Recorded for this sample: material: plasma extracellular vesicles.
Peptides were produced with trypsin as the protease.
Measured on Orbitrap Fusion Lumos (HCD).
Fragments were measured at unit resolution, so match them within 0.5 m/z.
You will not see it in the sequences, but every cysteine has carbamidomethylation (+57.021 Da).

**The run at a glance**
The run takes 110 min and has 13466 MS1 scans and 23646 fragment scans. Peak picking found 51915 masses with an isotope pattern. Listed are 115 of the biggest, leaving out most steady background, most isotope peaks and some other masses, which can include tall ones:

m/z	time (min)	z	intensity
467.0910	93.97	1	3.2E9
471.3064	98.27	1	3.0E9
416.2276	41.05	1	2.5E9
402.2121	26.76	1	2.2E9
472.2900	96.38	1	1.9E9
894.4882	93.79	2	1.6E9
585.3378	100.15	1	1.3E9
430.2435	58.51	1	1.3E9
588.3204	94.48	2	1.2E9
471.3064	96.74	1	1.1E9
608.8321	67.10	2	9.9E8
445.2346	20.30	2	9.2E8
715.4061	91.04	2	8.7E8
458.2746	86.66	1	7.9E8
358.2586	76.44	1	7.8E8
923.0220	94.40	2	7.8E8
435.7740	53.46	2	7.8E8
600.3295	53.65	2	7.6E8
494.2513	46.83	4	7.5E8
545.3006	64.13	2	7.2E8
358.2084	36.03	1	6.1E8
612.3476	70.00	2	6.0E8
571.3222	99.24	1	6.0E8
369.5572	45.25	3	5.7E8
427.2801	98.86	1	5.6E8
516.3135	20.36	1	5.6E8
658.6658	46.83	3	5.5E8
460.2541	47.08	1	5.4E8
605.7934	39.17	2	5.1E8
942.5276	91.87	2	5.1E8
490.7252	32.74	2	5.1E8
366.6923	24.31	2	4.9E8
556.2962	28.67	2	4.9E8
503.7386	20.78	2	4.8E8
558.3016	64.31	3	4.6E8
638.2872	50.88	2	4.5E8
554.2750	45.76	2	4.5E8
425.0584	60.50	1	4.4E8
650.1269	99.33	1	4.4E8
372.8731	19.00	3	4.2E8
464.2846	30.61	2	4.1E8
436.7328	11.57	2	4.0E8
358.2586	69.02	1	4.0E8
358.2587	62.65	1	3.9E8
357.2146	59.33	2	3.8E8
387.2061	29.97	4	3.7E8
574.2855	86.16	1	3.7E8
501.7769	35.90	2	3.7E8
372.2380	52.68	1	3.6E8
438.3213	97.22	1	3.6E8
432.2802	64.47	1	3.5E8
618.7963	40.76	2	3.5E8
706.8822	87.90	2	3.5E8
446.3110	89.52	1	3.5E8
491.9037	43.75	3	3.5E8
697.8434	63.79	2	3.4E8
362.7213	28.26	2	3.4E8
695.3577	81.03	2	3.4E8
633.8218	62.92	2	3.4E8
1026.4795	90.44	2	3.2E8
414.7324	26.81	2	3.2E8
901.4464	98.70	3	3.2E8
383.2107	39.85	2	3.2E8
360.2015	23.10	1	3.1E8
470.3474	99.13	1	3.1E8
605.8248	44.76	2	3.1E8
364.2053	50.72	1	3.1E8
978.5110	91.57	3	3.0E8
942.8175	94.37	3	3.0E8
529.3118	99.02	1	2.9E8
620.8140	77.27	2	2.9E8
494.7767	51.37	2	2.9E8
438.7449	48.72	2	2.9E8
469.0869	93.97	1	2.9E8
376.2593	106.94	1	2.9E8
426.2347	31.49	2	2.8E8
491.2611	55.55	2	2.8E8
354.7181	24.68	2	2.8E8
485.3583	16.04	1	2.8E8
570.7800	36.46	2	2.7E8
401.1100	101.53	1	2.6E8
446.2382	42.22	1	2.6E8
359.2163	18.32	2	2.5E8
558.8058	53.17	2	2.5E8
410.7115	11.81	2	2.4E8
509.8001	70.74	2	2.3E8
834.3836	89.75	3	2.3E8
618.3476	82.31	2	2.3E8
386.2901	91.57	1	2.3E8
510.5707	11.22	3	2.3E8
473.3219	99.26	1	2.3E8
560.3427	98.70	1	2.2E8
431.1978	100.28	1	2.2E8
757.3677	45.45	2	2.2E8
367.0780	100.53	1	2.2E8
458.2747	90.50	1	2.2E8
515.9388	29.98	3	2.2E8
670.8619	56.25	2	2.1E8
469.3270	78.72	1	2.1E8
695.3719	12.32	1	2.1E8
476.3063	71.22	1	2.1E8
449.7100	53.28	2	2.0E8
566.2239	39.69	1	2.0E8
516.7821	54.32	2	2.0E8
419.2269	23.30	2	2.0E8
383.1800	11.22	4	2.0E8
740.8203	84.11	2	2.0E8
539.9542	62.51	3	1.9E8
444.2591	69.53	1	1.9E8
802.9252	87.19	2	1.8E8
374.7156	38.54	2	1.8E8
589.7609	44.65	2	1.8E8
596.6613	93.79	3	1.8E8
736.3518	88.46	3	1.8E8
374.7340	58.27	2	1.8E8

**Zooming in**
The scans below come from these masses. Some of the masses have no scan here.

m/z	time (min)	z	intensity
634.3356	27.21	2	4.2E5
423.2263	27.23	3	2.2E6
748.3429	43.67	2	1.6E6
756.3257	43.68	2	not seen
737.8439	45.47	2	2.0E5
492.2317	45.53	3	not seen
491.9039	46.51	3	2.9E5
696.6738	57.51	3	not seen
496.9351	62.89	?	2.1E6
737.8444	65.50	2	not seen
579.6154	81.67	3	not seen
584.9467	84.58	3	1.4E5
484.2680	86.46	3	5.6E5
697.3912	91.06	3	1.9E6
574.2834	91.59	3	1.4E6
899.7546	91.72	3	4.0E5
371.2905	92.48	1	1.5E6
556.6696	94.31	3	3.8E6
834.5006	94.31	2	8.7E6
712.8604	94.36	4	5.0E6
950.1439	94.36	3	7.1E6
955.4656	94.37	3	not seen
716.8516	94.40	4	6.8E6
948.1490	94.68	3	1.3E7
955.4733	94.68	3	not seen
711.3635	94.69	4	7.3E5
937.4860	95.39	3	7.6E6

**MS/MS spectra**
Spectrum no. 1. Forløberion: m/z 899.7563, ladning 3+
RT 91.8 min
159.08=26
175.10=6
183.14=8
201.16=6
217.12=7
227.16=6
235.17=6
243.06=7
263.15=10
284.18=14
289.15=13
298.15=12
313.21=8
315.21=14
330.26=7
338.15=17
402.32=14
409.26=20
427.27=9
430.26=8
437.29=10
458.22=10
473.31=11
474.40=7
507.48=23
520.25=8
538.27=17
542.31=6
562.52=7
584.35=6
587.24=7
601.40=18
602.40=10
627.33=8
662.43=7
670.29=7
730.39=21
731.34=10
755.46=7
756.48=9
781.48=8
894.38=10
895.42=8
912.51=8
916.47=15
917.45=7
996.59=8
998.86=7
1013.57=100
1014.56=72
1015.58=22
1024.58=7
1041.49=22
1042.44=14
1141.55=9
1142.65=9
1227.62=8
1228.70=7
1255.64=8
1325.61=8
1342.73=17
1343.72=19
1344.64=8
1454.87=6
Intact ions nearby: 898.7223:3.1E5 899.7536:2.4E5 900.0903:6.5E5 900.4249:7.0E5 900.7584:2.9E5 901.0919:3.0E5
Best match: EPEVTDQLEWQSNQPWEQALNR (99%)
Matched peaks: 159.08: imm. W; 175.10: y1; 227.16: b2; 289.15: y2; 338.15: b3-H2O; 402.32: y3; 427.27: a4; 437.29: b4-H2O; 473.31: y4; 507.48: y8(2+); 538.27: b5-H2O; 584.35: y5-NH3; 601.40: y5; 730.39: y6; 731.34: y6 iso1; 912.51: b8; 916.47: y7; 917.45: y7 iso1; 996.59: y8-NH3; 1013.57: y8; 1014.56: y8 iso1; 1041.49: b9; 1042.44: b9 iso1; 1141.55: y9; 1227.62: b10; 1228.70: b10 iso1; 1255.64: y10; 1325.61: y11-NH3; 1342.73: y11

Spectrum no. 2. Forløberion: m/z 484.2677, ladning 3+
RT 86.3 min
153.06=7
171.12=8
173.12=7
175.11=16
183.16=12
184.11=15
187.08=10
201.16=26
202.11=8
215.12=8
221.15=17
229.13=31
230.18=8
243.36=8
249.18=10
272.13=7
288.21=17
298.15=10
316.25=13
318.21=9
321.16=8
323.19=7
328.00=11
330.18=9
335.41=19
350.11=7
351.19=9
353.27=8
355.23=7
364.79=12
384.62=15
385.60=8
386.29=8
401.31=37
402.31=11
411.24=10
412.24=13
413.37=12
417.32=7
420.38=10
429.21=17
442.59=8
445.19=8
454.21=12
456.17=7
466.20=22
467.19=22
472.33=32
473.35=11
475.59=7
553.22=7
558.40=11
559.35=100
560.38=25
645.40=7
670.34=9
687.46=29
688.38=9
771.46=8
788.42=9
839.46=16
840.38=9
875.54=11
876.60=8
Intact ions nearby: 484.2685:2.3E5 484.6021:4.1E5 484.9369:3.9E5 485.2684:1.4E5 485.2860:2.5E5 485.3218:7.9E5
Best match: LDVTFSTQSALLR (99%)
Matched peaks: 175.11: y1; 201.16: a2 or y3(2+); 229.13: b2; 288.21: y2; 323.19: b6-H2O(2+); 401.31: y3; 402.31: y3 iso1; 411.24: b4-H2O; 429.21: b4; 472.33: y4; 473.35: y4 iso1; 559.35: y5; 560.38: y5 iso1; 645.40: b6-H2O; 687.46: y6; 688.38: y6 iso1; 771.46: y7-NH3; 788.42: y7; 875.54: y8; 876.60: y8 iso1

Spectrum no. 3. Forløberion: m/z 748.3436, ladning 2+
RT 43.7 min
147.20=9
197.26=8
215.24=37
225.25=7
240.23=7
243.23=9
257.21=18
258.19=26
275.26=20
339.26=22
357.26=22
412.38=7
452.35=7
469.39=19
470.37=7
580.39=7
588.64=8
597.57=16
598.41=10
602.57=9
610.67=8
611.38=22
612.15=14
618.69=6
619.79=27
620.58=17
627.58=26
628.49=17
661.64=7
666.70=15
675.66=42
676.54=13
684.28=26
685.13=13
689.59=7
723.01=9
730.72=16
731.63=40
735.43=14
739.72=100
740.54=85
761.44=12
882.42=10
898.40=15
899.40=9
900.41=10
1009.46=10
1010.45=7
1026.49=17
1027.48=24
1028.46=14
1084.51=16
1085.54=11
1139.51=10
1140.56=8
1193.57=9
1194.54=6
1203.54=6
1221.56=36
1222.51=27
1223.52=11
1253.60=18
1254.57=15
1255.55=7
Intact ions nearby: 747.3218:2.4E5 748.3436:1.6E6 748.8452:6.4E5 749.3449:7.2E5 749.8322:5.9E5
Best match: EINLQDYEGHQK with a sodium ion in place of a proton (+21.982 Da); the site is not settled (90%)
Matched peaks: 147.20: y1; 215.24: a2; 225.25: b2-H2O; 243.23: b2; 257.21: y2-H2O; 258.19: y2-NH3; 275.26: y2; 339.26: b3-H2O; 357.26: b3; 412.38: y3; 469.39: y4; 598.41: b5 or y5; 611.38: b10(2+); 627.58: y10(2+); 675.66: b11(2+); 735.43: b6; 739.72: parent-H2O(2+); 761.44: y6; 898.40: y7 or b7; 1009.46: b8-H2O or y8-NH3; 1026.49: y8; 1027.48: b8; 1028.46: b8 iso1; 1084.51: b9; 1085.54: b9 iso1; 1139.51: y9; 1140.56: y9 iso1; 1193.57: a10; 1203.54: b10-H2O; 1221.56: b10; 1222.51: b10 iso1; 1253.60: y10; 1254.57: y10 iso1

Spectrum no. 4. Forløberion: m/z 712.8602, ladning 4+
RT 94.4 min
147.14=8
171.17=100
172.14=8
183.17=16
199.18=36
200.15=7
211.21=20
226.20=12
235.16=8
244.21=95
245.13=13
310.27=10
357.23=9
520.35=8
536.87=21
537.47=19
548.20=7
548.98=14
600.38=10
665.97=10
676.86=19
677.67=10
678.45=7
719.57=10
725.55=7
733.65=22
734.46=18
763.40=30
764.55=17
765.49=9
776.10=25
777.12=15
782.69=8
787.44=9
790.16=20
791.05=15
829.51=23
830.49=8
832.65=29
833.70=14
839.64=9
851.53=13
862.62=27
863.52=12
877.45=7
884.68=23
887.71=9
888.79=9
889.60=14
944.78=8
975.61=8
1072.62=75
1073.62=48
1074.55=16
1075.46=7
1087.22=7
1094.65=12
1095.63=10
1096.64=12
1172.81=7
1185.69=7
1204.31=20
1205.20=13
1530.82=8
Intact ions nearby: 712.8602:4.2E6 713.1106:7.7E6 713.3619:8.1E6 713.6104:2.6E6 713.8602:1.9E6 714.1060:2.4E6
Best match: VVSM[Oxidation]DENFHPLNELIPLVYIQDPK with a sodium ion in place of a proton (+21.982 Da); the site is not settled (90%)
Matched peaks: 147.14: y1; 171.17: a2; 199.18: b2; 226.20: y2-H2O; 244.21: y2; 520.35: a5; 536.87: y9(2+); 548.20: b5; 600.38: y5; 725.55: y12(2+); 763.40: y6; 764.55: y6 iso1; 776.10: b13(2+); 782.69: y13(2+); 832.65: b14(2+); 862.62: y7; 863.52: y7 iso1; 887.71: y15(2+); 888.79: b15(2+); 975.61: y8; 1072.62: y9; 1073.62: y9 iso1; 1172.81: b20-H2O(2+); 1185.69: y10

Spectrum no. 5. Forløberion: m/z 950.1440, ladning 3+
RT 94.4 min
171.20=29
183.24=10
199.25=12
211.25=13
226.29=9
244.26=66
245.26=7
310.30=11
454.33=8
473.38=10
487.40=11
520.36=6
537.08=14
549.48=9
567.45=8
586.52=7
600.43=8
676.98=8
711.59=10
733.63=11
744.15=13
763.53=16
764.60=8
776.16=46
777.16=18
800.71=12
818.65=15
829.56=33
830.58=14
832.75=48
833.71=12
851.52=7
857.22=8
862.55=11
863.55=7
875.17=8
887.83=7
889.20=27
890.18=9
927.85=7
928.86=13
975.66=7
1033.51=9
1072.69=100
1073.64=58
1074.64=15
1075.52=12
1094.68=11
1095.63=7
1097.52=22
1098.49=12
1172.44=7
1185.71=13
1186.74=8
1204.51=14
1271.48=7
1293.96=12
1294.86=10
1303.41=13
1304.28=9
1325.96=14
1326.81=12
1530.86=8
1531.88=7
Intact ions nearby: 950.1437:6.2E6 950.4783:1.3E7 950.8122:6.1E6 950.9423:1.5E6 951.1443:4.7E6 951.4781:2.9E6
The same neutral mass as scan 4, in a different charge state and at about the same time. A modification may sit on another residue here, which would move the fragments between the two sites. Recurring here: that scan's y2, y5, y6, y7, y8, y9, y9(2+) and y10.
Best match: VVSM[Oxidation]DENFHPLNELIPLVYIQDPK and a sodium ion in place of a proton (+21.982 Da), position not fixed by the fragments (90%)
Matched peaks: 171.20: a2; 199.25: b2; 226.29: y2-H2O; 244.26: y2; 487.40: y4; 520.36: a5; 537.08: y9(2+); 549.48: b9(2+); 600.43: y5; 711.59: b12(2+); 763.53: y6; 764.60: y6 iso1; 776.16: b13(2+); 832.75: b14(2+); 862.55: y7; 863.55: y7 iso1; 889.20: b15(2+); 975.66: y8; 1072.69: y9; 1073.64: y9 iso1; 1097.52: b9; 1098.49: b9 iso1; 1185.71: y10; 1186.74: y10 iso1; 1303.41: b22(2+); 1325.96: y22(2+)

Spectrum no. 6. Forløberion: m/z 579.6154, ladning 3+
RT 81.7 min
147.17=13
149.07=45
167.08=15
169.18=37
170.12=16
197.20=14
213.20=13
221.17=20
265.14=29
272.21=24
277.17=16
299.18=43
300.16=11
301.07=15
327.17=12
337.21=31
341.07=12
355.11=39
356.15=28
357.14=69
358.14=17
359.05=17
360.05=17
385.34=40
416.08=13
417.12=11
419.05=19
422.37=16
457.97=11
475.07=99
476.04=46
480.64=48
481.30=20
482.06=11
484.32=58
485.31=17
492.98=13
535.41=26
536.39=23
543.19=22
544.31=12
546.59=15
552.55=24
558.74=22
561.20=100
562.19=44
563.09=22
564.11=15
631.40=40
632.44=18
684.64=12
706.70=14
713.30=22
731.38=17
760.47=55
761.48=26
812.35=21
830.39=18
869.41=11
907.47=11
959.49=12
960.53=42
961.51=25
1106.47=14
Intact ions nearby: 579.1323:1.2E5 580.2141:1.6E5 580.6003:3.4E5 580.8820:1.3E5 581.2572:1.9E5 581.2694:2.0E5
Best match: no confident match

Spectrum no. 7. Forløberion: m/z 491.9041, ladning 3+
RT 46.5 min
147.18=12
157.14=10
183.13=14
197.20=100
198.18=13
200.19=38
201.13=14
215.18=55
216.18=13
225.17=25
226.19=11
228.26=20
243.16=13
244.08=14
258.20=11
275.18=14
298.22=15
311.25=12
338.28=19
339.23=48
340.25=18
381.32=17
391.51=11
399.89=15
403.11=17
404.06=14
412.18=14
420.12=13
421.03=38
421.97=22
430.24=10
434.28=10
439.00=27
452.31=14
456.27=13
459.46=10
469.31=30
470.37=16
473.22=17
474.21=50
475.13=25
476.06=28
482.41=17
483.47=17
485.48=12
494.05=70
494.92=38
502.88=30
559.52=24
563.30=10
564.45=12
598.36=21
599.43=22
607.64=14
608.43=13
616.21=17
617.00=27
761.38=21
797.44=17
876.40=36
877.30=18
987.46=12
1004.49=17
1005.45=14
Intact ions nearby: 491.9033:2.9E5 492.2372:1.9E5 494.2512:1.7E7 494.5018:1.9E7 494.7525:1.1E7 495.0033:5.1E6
Relative to scan 3, this peptide measures about 21.98 Da lighter. The peaks in common include that scan's b2, y1, y2, y3, y4 and y6. Shifted by that mass: that scan's y8 to 1004.49.
Best match: EINLQDYEGHQK (99%)
Matched peaks: 147.18: y1; 215.18: a2; 225.17: b2-H2O; 243.16: b2; 258.20: y2-NH3; 275.18: y2; 339.23: b3-H2O; 381.32: y6(2+); 412.18: y3; 439.00: y7(2+) or b7(2+); 452.31: b4-H2O or y4-NH3; 469.31: y4; 502.88: y8(2+); 559.52: y9(2+); 598.36: y5 or b5; 761.38: y6; 876.40: y7 or b7; 987.46: b8-H2O or y8-NH3; 1004.49: y8

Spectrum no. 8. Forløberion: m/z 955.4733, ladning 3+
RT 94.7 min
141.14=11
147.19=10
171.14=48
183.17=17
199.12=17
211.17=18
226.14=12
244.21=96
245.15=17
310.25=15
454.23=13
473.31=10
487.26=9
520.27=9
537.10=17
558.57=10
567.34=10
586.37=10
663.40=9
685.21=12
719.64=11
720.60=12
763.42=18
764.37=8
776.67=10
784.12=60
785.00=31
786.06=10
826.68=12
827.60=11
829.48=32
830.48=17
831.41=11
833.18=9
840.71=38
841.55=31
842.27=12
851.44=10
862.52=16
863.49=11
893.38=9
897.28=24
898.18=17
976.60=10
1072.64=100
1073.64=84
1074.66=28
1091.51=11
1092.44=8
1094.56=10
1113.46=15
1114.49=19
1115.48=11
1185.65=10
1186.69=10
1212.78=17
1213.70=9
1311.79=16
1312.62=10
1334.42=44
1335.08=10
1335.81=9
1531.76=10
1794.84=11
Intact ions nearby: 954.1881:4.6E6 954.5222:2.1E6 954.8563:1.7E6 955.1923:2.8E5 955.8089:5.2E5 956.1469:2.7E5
Compared with scan 4, the neutral mass is about 15.99 Da heavier. Shared peaks include scan 4's b2, y1, y2, y6, y7, y9, y9(2+) and y10. Moved by the same mass, divided by the ion's charge: that scan's b13(2+) to 784.12, b14(2+) to 840.71, b15(2+) to 897.28.
Best match: VVSM[Oxidation]DENFHPLNELIPLVYIQDPK and a potassium ion in place of a proton (+37.956 Da), position not fixed by the fragments (90%)
Matched peaks: 147.19: y1; 171.14: a2; 199.12: b2; 226.14: y2-H2O; 244.21: y2; 487.26: y4; 537.10: y9(2+); 586.37: b5; 719.64: b12(2+); 763.42: y6; 764.37: y6 iso1; 784.12: b13(2+); 829.48: b7; 830.48: b7 iso1; 840.71: b14(2+); 862.52: y7; 897.28: b15(2+); 1072.64: y9; 1073.64: y9 iso1; 1113.46: b9; 1185.65: y10

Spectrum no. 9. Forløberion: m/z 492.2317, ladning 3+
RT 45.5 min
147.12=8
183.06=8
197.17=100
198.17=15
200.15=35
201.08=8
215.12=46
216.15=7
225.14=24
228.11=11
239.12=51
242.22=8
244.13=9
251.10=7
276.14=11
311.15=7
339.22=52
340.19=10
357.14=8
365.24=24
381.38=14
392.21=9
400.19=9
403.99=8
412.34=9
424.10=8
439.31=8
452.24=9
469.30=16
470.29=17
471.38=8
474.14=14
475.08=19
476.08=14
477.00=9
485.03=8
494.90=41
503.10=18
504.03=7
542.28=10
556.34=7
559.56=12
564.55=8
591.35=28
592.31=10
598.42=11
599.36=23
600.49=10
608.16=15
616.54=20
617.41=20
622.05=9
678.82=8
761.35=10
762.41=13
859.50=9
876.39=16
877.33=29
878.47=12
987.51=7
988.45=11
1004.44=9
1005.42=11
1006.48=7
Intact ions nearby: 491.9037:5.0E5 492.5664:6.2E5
Relative to scan 7, the neutral mass is about 0.98 Da heavier. The peaks in common include that scan's y1, y3, y4, y6 and y6(2+).
Best match: EINLQ[Deamidated]DYEGHQK (75%); EINLQDYEGHQ[Deamidated]K (20%)
Matched peaks (top candidate): 147.12: y1; 215.12: a2; 225.14: b2-H2O; 339.22: b3-H2O; 357.14: b3; 381.38: y6(2+); 412.34: y3; 452.24: b4-H2O or y4-NH3; 469.30: y4; 470.29: b4; 494.90: b8-H2O(2+); 598.42: y5; 599.36: b5; 600.49: b5 iso1; 761.35: y6; 876.39: y7; 877.33: b7; 878.47: b7 iso1; 987.51: y8-H2O; 988.45: b8-H2O or y8-NH3; 1005.42: y8; 1006.48: b8

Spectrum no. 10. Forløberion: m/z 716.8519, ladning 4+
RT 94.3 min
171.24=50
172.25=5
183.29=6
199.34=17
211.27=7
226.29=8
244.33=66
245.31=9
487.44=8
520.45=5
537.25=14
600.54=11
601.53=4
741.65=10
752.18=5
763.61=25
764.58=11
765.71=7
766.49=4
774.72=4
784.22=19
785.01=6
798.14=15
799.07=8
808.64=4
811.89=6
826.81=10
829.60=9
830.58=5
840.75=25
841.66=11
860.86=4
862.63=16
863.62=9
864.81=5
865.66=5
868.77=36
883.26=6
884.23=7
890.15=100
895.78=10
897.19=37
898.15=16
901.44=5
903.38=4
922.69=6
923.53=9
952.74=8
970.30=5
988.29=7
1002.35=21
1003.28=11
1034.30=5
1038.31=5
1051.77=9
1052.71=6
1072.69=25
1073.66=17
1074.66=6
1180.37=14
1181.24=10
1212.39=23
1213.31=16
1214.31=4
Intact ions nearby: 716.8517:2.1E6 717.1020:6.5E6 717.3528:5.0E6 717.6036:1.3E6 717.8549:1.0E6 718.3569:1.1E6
The same neutral mass as scan 8, in a different charge state and at about the same time. A modification may sit on another residue here, which would move the fragments between the two sites. Recurring here: that scan's b14(2+), b15(2+), y2, y4, y6, y7, y9 and y9(2+).
Best match: VVSM[Oxidation]DENFHPLNELIPLVYIQDPK, carrying a calcium ion in place of two protons (+37.947 Da) at an undetermined site (80%); VVSMDENFHP[Oxidation]LNELIPLVYIQDPK + a calcium ion in place of two protons (+37.947 Da) (site open) (10%)
Matched peaks (top candidate): 171.24: a2; 199.34: b2; 226.29: y2-H2O; 244.33: y2; 487.44: y4; 537.25: y9(2+); 600.54: y5; 601.53: y5 iso1; 763.61: y6; 764.58: y6 iso1; 784.22: b13(2+); 840.75: b14(2+); 862.63: y7; 863.62: y7 iso1; 895.78: y15(2+); 897.19: b15(2+); 1002.35: b17(2+); 1051.77: b18(2+); 1072.69: y9; 1073.66: y9 iso1

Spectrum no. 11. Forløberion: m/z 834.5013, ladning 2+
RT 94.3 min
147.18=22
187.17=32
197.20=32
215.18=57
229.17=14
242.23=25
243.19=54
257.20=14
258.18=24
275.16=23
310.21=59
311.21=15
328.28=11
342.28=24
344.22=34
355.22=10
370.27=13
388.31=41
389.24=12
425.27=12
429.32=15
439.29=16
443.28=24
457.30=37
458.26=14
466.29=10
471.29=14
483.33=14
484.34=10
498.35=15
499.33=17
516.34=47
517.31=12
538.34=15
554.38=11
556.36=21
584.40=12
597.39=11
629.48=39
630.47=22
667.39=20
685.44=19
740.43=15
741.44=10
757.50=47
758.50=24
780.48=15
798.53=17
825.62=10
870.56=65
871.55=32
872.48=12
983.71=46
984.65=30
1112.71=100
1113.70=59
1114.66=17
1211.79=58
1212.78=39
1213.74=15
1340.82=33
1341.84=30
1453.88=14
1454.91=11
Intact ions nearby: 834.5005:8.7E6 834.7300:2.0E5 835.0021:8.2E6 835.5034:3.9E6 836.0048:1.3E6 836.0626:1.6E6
Best match: LTLEVELLQLQIQK (99%)
Matched peaks: 147.18: y1; 187.17: a2; 197.20: b2-H2O; 215.18: b2; 257.20: y2-H2O; 258.18: y2-NH3; 275.16: y2; 310.21: b3-H2O; 328.28: b3; 370.27: y3-H2O; 388.31: y3; 389.24: y3 iso1; 429.32: a4; 439.29: b4-H2O; 457.30: b4; 458.26: b4 iso1; 498.35: y4-H2O; 499.33: y4-NH3; 516.34: y4; 517.31: y4 iso1; 538.34: b5-H2O; 556.36: b5; 629.48: y5; 630.47: y5 iso1; 667.39: b6-H2O; 685.44: b6; 740.43: y6-NH3; 757.50: y6; 758.50: y6 iso1; 780.48: b7-H2O; 798.53: b7; 825.62: parent-H2O(2+); 870.56: y7; 871.55: y7 iso1; 983.71: y8; 984.65: y8 iso1; 1112.71: y9; 1113.70: y9 iso1; 1211.79: y10; 1212.78: y10 iso1; 1340.82: y11; 1341.84: y11 iso1; 1453.88: y12; 1454.91: y12 iso1

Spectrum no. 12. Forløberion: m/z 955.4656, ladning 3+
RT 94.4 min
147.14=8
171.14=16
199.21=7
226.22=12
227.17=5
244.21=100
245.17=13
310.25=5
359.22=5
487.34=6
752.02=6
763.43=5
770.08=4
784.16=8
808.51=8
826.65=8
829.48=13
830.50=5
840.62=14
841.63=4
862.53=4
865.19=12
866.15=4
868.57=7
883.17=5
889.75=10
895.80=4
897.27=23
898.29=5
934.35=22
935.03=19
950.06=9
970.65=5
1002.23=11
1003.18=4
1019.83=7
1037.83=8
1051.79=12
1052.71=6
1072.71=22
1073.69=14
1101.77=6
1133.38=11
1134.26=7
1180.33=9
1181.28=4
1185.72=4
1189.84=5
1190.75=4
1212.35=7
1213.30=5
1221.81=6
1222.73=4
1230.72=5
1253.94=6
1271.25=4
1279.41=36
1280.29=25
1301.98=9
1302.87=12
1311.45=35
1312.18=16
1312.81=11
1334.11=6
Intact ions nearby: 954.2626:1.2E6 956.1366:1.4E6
Same precursor as scan 8 and at about the same time. A modification may sit on another residue here, which would move the fragments between the two sites. Shared peaks include scan 8's b15(2+), y1, y2, y4, y6, y7, y9 and y10.
Best match: VVSM[Oxidation]DENFHPLNELIPLVYIQDPK and a calcium ion in place of two protons (+37.947 Da), position not fixed by the fragments (85%); something unlisted (15%)
Matched peaks: 147.14: y1; 171.14: a2; 199.21: b2; 226.22: y2-H2O; 244.21: y2; 359.22: y3; 487.34: y4; 763.43: y6; 784.16: b13(2+); 829.48: b7; 830.50: b7 iso1; 840.62: b14(2+); 862.53: y7; 889.75: y22(3+); 897.27: b15(2+); 1002.23: b17(2+); 1051.79: b18(2+); 1072.71: y9; 1073.69: y9 iso1; 1133.38: b19(2+); 1185.72: y10; 1189.84: b20(2+); 1253.94: b21(2+); 1311.45: b22(2+)

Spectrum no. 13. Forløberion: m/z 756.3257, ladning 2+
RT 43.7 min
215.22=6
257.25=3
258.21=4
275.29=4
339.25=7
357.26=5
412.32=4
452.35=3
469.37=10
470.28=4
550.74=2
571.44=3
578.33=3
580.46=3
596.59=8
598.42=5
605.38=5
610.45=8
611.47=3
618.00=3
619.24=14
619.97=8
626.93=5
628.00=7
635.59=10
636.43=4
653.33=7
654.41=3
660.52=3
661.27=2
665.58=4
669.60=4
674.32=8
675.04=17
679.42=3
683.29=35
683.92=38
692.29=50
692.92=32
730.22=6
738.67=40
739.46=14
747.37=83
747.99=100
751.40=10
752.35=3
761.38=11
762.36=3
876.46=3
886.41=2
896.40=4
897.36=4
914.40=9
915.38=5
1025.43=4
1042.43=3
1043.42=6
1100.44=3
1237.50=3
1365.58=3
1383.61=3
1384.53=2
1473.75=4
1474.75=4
Best match: not identified

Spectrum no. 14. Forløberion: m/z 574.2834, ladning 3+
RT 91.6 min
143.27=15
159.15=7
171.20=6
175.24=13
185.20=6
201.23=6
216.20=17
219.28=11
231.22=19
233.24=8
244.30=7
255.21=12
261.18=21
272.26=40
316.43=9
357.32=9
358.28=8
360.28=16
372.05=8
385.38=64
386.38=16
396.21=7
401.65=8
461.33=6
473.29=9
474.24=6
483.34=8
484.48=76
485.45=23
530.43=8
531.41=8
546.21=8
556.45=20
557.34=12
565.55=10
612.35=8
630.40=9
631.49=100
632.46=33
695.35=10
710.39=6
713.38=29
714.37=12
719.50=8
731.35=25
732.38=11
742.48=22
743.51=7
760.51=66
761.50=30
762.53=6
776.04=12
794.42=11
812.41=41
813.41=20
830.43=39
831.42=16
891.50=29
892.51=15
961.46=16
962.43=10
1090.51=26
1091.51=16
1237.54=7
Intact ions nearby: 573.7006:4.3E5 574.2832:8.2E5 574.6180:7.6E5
Best match: EEHSFTVMEFVLPR (99%)
Matched peaks: 175.24: y1; 231.22: a2; 255.21: y2-NH3; 272.26: y2; 316.43: y5(2+); 385.38: y3; 386.38: y3 iso1; 396.21: b3; 483.34: b4; 484.48: y4; 485.45: y4 iso1; 531.41: y13(3+); 546.21: b9(2+) or y9(2+); 612.35: b5-H2O; 630.40: b5; 631.49: y5; 632.46: y5 iso1; 713.38: b6-H2O; 714.37: b6-H2O iso1; 731.35: b6; 732.38: b6 iso1; 742.48: y6-H2O; 760.51: y6; 761.50: y6 iso1; 812.41: b7-H2O; 813.41: b7-H2O iso1; 830.43: b7; 831.42: b7 iso1; 891.50: y7; 892.51: y7 iso1; 961.46: b8; 962.43: b8 iso1; 1090.51: b9; 1091.51: b9 iso1; 1237.54: b10

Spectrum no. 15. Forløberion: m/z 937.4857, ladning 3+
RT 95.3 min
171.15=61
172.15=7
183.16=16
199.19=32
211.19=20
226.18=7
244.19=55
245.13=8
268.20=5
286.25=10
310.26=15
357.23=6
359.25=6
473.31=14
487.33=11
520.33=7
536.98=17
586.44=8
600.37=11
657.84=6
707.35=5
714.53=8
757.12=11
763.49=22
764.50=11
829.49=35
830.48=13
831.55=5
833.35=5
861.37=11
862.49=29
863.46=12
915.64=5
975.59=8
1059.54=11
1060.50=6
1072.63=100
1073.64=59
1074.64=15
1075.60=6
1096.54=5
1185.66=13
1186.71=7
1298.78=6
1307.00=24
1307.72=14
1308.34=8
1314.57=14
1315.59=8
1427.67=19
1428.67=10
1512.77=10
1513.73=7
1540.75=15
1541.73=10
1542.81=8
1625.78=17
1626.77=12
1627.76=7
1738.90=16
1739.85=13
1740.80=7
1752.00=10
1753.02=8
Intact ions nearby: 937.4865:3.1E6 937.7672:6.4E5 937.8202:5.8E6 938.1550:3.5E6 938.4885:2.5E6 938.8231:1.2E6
Compared with scan 5, the neutral mass is about 37.97 Da lighter. Shared peaks include that scan's y4, y5, y6, y7, y8, y9, y9(2+) and y10. Shifted by that mass, divided by the ion's charge: scan 5's b9 to 1059.54, b13(2+) to 757.12, y22(2+) to 1307.00.
Best match: VVSMDENFHPLNELIPLVYIQDPK (99%)
Matched peaks: 171.15: a2; 199.19: b2; 226.18: y2-H2O; 244.19: y2; 268.20: b3-H2O; 286.25: b3; 359.25: y3; 487.33: y4; 536.98: y9(2+); 600.37: y5; 714.53: y12(2+); 757.12: b13(2+); 763.49: y6; 764.50: y6 iso1; 862.49: y7; 863.46: y7 iso1; 975.59: y8; 1059.54: b9; 1060.50: b9 iso1; 1072.63: y9; 1073.64: y9 iso1; 1185.66: y10; 1186.71: y10 iso1; 1298.78: y11; 1307.00: y22(2+); 1512.77: b13; 1513.73: b13 iso1; 1625.78: b14; 1626.77: b14 iso1; 1738.90: b15; 1739.85: b15 iso1; 1752.00: y15; 1753.02: y15 iso1

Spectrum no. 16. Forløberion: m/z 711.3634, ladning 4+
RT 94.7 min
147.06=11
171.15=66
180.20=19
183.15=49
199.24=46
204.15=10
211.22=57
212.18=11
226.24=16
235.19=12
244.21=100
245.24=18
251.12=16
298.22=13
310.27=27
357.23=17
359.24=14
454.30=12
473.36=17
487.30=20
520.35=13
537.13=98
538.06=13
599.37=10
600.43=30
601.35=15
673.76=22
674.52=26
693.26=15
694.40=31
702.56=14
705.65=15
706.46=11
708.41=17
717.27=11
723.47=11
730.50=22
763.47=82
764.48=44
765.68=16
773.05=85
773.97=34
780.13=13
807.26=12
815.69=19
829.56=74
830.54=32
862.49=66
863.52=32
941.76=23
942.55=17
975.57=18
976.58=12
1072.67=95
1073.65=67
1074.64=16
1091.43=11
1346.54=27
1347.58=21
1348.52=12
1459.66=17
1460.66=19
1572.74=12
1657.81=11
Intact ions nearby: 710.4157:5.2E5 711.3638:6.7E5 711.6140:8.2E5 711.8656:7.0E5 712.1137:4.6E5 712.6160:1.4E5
Against scan 15, this peptide measures about 31.99 Da heavier. Recurring here: scan 15's y3, y4, y5, y6, y7, y8, y9 and y9(2+). Shifted by that mass, divided by the ion's charge: scan 15's b9 to 1091.43, b13(2+) to 773.05, b14 to 1657.81.
Best match: VVSM[Dioxidation]DENFHPLNELIPLVYIQDPK (85%); something unlisted (15%)
Matched peaks: 147.06: y1; 171.15: a2; 180.20: y3(2+); 199.24: b2; 226.24: y2-H2O; 244.21: y2; 359.24: y3; 487.30: y4; 537.13: y9(2+); 600.43: y5; 601.35: y5 iso1; 693.26: b6; 705.65: y12-H2O(2+); 708.41: b12(2+); 763.47: y6; 764.48: y6 iso1; 773.05: b13(2+); 807.26: b7; 829.56: b14(2+); 862.49: y7; 863.52: y7 iso1; 975.57: y8; 976.58: y8 iso1; 1072.67: y9; 1073.65: y9 iso1; 1091.43: b9; 1657.81: b14

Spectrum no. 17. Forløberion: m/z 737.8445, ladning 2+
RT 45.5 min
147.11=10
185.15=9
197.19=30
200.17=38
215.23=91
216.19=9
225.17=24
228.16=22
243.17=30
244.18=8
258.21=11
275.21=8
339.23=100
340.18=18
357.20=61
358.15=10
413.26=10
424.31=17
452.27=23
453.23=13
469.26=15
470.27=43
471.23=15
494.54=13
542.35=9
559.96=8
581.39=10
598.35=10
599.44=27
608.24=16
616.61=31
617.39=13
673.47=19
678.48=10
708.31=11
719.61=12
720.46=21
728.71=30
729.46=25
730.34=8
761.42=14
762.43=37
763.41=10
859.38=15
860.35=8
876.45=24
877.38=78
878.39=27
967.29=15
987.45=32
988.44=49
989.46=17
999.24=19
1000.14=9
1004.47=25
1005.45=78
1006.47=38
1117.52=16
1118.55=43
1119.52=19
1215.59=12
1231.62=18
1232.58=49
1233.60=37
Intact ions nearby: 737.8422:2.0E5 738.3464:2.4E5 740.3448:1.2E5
Relative to scan 7, this peptide measures about 0.98 Da heavier. The peaks in common include scan 7's b2, y1 and y9(2+).
Best match: EINLQDYEGHQ[Deamidated]K (90%)
Matched peaks: 147.11: y1; 215.23: a2; 225.17: b2-H2O; 243.17: b2; 258.21: y2-H2O; 339.23: b3-H2O; 357.20: b3; 358.15: b3 iso1; 413.26: y3; 452.27: b4-H2O or y4-H2O; 470.27: y4 or b4; 559.96: y9(2+); 581.39: b5-NH3 or y5-H2O; 598.35: b5; 599.44: y5; 673.47: y11(2+); 762.43: y6; 763.41: y6 iso1; 859.38: b7-NH3 or y7-H2O; 876.45: b7; 877.38: y7; 878.39: y7 iso1; 987.45: b8-H2O; 988.44: b8-NH3 or y8-NH3; 1005.45: y8; 1006.47: y8 iso1; 1118.55: y9; 1119.52: y9 iso1; 1215.59: y10-NH3; 1232.58: y10; 1233.60: y10 iso1

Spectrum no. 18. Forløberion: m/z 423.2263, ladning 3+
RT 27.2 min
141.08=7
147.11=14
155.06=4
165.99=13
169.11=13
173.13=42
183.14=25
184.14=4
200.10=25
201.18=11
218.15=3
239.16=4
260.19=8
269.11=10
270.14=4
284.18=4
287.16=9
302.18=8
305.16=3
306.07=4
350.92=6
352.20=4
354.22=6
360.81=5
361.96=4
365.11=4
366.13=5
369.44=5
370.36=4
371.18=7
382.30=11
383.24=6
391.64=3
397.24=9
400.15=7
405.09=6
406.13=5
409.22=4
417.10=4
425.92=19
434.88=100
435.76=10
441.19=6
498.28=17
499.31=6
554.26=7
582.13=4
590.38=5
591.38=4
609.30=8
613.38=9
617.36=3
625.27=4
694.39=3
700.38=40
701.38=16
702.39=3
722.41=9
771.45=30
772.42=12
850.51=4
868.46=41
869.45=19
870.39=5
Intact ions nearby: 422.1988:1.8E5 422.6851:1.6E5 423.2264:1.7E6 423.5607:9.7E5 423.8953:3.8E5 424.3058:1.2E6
Best match: AQSLPASDTHLK (99%)
Matched peaks: 147.11: y1; 183.14: b2-NH3; 200.10: b2; 260.19: y2; 269.11: b3-H2O; 287.16: b3; 382.30: b4-H2O; 397.24: y3; 400.15: b4; 425.92: y8-H2O(2+); 434.88: y8(2+); 498.28: y4; 499.31: y4 iso1; 613.38: y5; 700.38: y6; 701.38: y6 iso1; 771.45: y7; 772.42: y7 iso1; 868.46: y8; 869.45: y8 iso1

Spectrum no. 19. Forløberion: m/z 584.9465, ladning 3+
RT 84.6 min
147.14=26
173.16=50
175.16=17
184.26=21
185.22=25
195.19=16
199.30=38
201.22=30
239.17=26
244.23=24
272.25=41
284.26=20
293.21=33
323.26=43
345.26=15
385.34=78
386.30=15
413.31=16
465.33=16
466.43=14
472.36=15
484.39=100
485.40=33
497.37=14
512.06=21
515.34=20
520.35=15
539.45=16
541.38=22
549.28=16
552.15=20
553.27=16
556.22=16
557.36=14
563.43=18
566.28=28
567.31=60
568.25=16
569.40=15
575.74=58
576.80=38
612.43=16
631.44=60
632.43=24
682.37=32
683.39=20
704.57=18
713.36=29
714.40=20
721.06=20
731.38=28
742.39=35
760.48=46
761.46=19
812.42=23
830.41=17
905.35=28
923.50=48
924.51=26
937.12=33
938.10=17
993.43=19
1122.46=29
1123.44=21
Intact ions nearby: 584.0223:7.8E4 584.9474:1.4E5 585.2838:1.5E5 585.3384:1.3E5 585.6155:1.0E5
Compared with scan 14, the neutral mass is about 31.99 Da heavier. Recurring here: scan 14's b6, b7, y1, y2, y3, y4, y5 and y6. Moved by the same mass: that scan's b8 to 993.43, b9 to 1122.46, y7 to 923.50.
Best match: EEHSFTVM[Dioxidation]EFVLPR (90%)
Matched peaks: 175.16: y1; 272.25: y2; 385.34: y3; 386.30: y3 iso1; 484.39: y4; 485.40: y4 iso1; 497.37: b8(2+); 512.06: y8(2+); 631.44: y5; 632.43: y5 iso1; 713.36: b6-H2O; 731.38: b6; 760.48: y6; 761.46: y6 iso1; 812.42: y13(2+) or b7-H2O; 830.41: b7; 923.50: y7; 924.51: y7 iso1; 993.43: b8; 1122.46: b9; 1123.44: b9 iso1

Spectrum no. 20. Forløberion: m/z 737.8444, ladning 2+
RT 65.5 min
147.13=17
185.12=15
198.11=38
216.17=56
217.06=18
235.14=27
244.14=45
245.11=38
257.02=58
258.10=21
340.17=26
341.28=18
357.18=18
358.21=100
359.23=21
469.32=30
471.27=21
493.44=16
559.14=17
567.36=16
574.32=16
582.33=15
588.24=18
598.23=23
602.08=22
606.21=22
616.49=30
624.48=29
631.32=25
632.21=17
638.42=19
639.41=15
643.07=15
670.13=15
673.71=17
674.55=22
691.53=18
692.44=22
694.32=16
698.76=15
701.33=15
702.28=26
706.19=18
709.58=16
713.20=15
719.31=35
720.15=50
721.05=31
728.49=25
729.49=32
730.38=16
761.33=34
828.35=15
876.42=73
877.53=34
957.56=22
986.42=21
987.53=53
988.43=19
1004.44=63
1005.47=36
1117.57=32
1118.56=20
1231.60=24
Best match: EIN[Deamidated]LQDYEGHQK (25%); something unlisted (75%)
Matched peaks: 147.13: y1; 340.17: b3-H2O; 358.21: b3; 359.23: b3 iso1; 469.32: y4; 471.27: b4; 582.33: b5-NH3; 598.23: y5; 761.33: y6; 876.42: y7; 1004.44: y8; 1005.47: y8 iso1; 1117.57: y9; 1118.56: y9 iso1

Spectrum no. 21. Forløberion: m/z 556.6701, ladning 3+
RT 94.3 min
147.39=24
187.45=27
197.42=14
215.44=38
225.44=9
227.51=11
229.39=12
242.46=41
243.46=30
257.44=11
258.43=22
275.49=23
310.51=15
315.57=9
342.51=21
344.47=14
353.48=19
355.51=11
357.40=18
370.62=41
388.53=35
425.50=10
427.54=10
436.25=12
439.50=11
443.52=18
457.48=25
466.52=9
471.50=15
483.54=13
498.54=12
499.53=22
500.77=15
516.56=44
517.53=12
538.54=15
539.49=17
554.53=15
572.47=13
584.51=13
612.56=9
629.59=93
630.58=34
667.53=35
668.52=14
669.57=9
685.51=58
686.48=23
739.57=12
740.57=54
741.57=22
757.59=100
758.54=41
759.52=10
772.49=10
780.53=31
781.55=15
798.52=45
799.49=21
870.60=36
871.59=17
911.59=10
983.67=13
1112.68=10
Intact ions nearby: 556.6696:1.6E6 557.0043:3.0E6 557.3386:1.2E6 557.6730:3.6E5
Same neutral mass as scan 11, at another charge and at about the same time. Shared peaks include that scan's y2, y3, y4, y5, y6, y7, y8 and y9.
Best match: LTLEVELLQLQIQK (99%)
Matched peaks: 147.39: y1; 187.45: a2; 197.42: b2-H2O; 215.44: b2; 257.44: y2-H2O; 275.49: y2; 315.57: y5(2+); 388.53: y3; 436.25: y7(2+); 439.50: b4-H2O; 457.48: b4; 498.54: y4-H2O; 499.53: y4-NH3; 516.56: y4; 517.53: y4 iso1; 538.54: b5-H2O; 612.56: y5-NH3; 629.59: y5; 630.58: y5 iso1; 667.53: b6-H2O; 668.52: b6-H2O iso1; 685.51: b6; 686.48: b6 iso1; 739.57: y6-H2O; 757.59: y6; 758.54: y6 iso1; 798.52: b7; 799.49: b7 iso1; 870.60: y7; 871.59: y7 iso1; 911.59: b8; 983.67: y8; 1112.68: y9

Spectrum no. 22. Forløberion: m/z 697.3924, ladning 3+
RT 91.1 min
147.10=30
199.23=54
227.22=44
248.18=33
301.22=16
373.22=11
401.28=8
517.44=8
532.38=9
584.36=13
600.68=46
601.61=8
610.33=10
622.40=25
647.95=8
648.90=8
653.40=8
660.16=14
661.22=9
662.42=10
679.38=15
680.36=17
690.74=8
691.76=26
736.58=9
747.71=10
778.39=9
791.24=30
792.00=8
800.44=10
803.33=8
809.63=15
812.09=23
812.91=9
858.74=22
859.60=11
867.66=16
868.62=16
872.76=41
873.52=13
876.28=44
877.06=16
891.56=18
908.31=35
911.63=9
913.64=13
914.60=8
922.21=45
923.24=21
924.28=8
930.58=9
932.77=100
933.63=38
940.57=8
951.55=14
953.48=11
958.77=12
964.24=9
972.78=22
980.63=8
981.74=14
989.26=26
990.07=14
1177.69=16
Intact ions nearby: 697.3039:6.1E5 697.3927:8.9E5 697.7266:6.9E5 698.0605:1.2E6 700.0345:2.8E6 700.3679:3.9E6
Best match: LLLQEVRLPDLPGNYVTK and a sodium ion in place of a proton (+21.982 Da), position not fixed by the fragments (90%)
Matched peaks: 147.10: y1; 199.23: a2; 227.22: b2; 248.18: y2; 600.68: b10(2+); 622.40: y16(3+); 647.95: b11-H2O(2+); 679.38: b6-NH3; 691.76: parent-H2O(3+); 747.71: y13(2+); 778.39: y7; 791.24: b14(2+); 812.09: y14(2+); 872.76: b15(2+); 876.28: y15(2+); 891.56: y8; 922.21: b16(2+); 932.77: y16(2+); 972.78: b17(2+); 989.26: y17(2+)

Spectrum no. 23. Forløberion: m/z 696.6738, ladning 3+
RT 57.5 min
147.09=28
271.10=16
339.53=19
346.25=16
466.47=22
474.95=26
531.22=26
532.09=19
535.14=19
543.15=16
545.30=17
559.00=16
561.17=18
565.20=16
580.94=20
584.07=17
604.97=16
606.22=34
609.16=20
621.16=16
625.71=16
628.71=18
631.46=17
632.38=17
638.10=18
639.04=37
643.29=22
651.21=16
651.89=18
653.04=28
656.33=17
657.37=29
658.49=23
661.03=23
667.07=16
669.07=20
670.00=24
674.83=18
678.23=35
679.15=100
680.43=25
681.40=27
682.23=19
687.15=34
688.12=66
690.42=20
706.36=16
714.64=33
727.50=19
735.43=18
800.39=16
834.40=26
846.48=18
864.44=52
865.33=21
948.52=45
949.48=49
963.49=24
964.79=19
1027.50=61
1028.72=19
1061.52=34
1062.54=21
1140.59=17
Best match: VARDTYQNLYEEM[Oxidation]LAQK (99%)
Matched peaks: 147.09: y1; 346.25: y3; 474.95: b8(2+); 531.22: b9(2+); 606.22: y5; 706.36: b6; 735.43: y6; 834.40: b7; 864.44: y7; 865.33: y7 iso1; 948.52: b8; 1027.50: y8; 1061.52: b9; 1062.54: b9 iso1; 1140.59: y9

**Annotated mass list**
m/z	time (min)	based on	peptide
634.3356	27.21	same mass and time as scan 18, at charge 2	AQSLPASDTHLK
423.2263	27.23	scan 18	AQSLPASDTHLK
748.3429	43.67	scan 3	EINLQDYEGHQK and a sodium ion in place of a proton (+21.982 Da), position not fixed by the fragments
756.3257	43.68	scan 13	no label
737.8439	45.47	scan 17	EINLQDYEGHQ[Deamidated]K
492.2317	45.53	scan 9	EINLQ[Deamidated]DYEGHQK (site uncertain)
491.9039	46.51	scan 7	EINLQDYEGHQK
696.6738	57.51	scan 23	VARDTYQNLYEEM[Oxidation]LAQK
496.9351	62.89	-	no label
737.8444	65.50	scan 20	EIN[Deamidated]LQDYEGHQK (only a guess)
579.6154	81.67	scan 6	no label
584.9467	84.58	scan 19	EEHSFTVM[Dioxidation]EFVLPR
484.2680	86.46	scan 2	LDVTFSTQSALLR
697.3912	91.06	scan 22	LLLQEVRLPDLPGNYVTK + a sodium ion in place of a proton (+21.982 Da) (site open)
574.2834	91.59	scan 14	EEHSFTVMEFVLPR
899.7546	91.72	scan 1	EPEVTDQLEWQSNQPWEQALNR
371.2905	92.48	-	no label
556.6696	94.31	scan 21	LTLEVELLQLQIQK
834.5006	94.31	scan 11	LTLEVELLQLQIQK
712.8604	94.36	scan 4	VVSM[Oxidation]DENFHPLNELIPLVYIQDPK, carrying a sodium ion in place of a proton (+21.982 Da) at an undetermined site
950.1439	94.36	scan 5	VVSM[Oxidation]DENFHPLNELIPLVYIQDPK with a sodium ion in place of a proton (+21.982 Da); the site is not settled
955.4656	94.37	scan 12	VVSM[Oxidation]DENFHPLNELIPLVYIQDPK + a calcium ion in place of two protons (+37.947 Da) (site open)
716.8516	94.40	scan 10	VVSM[Oxidation]DENFHPLNELIPLVYIQDPK with a calcium ion in place of two protons (+37.947 Da); the site is not settled (site uncertain)
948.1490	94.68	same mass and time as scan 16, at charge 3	VVSM[Dioxidation]DENFHPLNELIPLVYIQDPK
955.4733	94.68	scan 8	VVSM[Oxidation]DENFHPLNELIPLVYIQDPK and a potassium ion in place of a proton (+37.956 Da), position not fixed by the fragments
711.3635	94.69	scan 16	VVSM[Dioxidation]DENFHPLNELIPLVYIQDPK
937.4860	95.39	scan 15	VVSMDENFHPLNELIPLVYIQDPK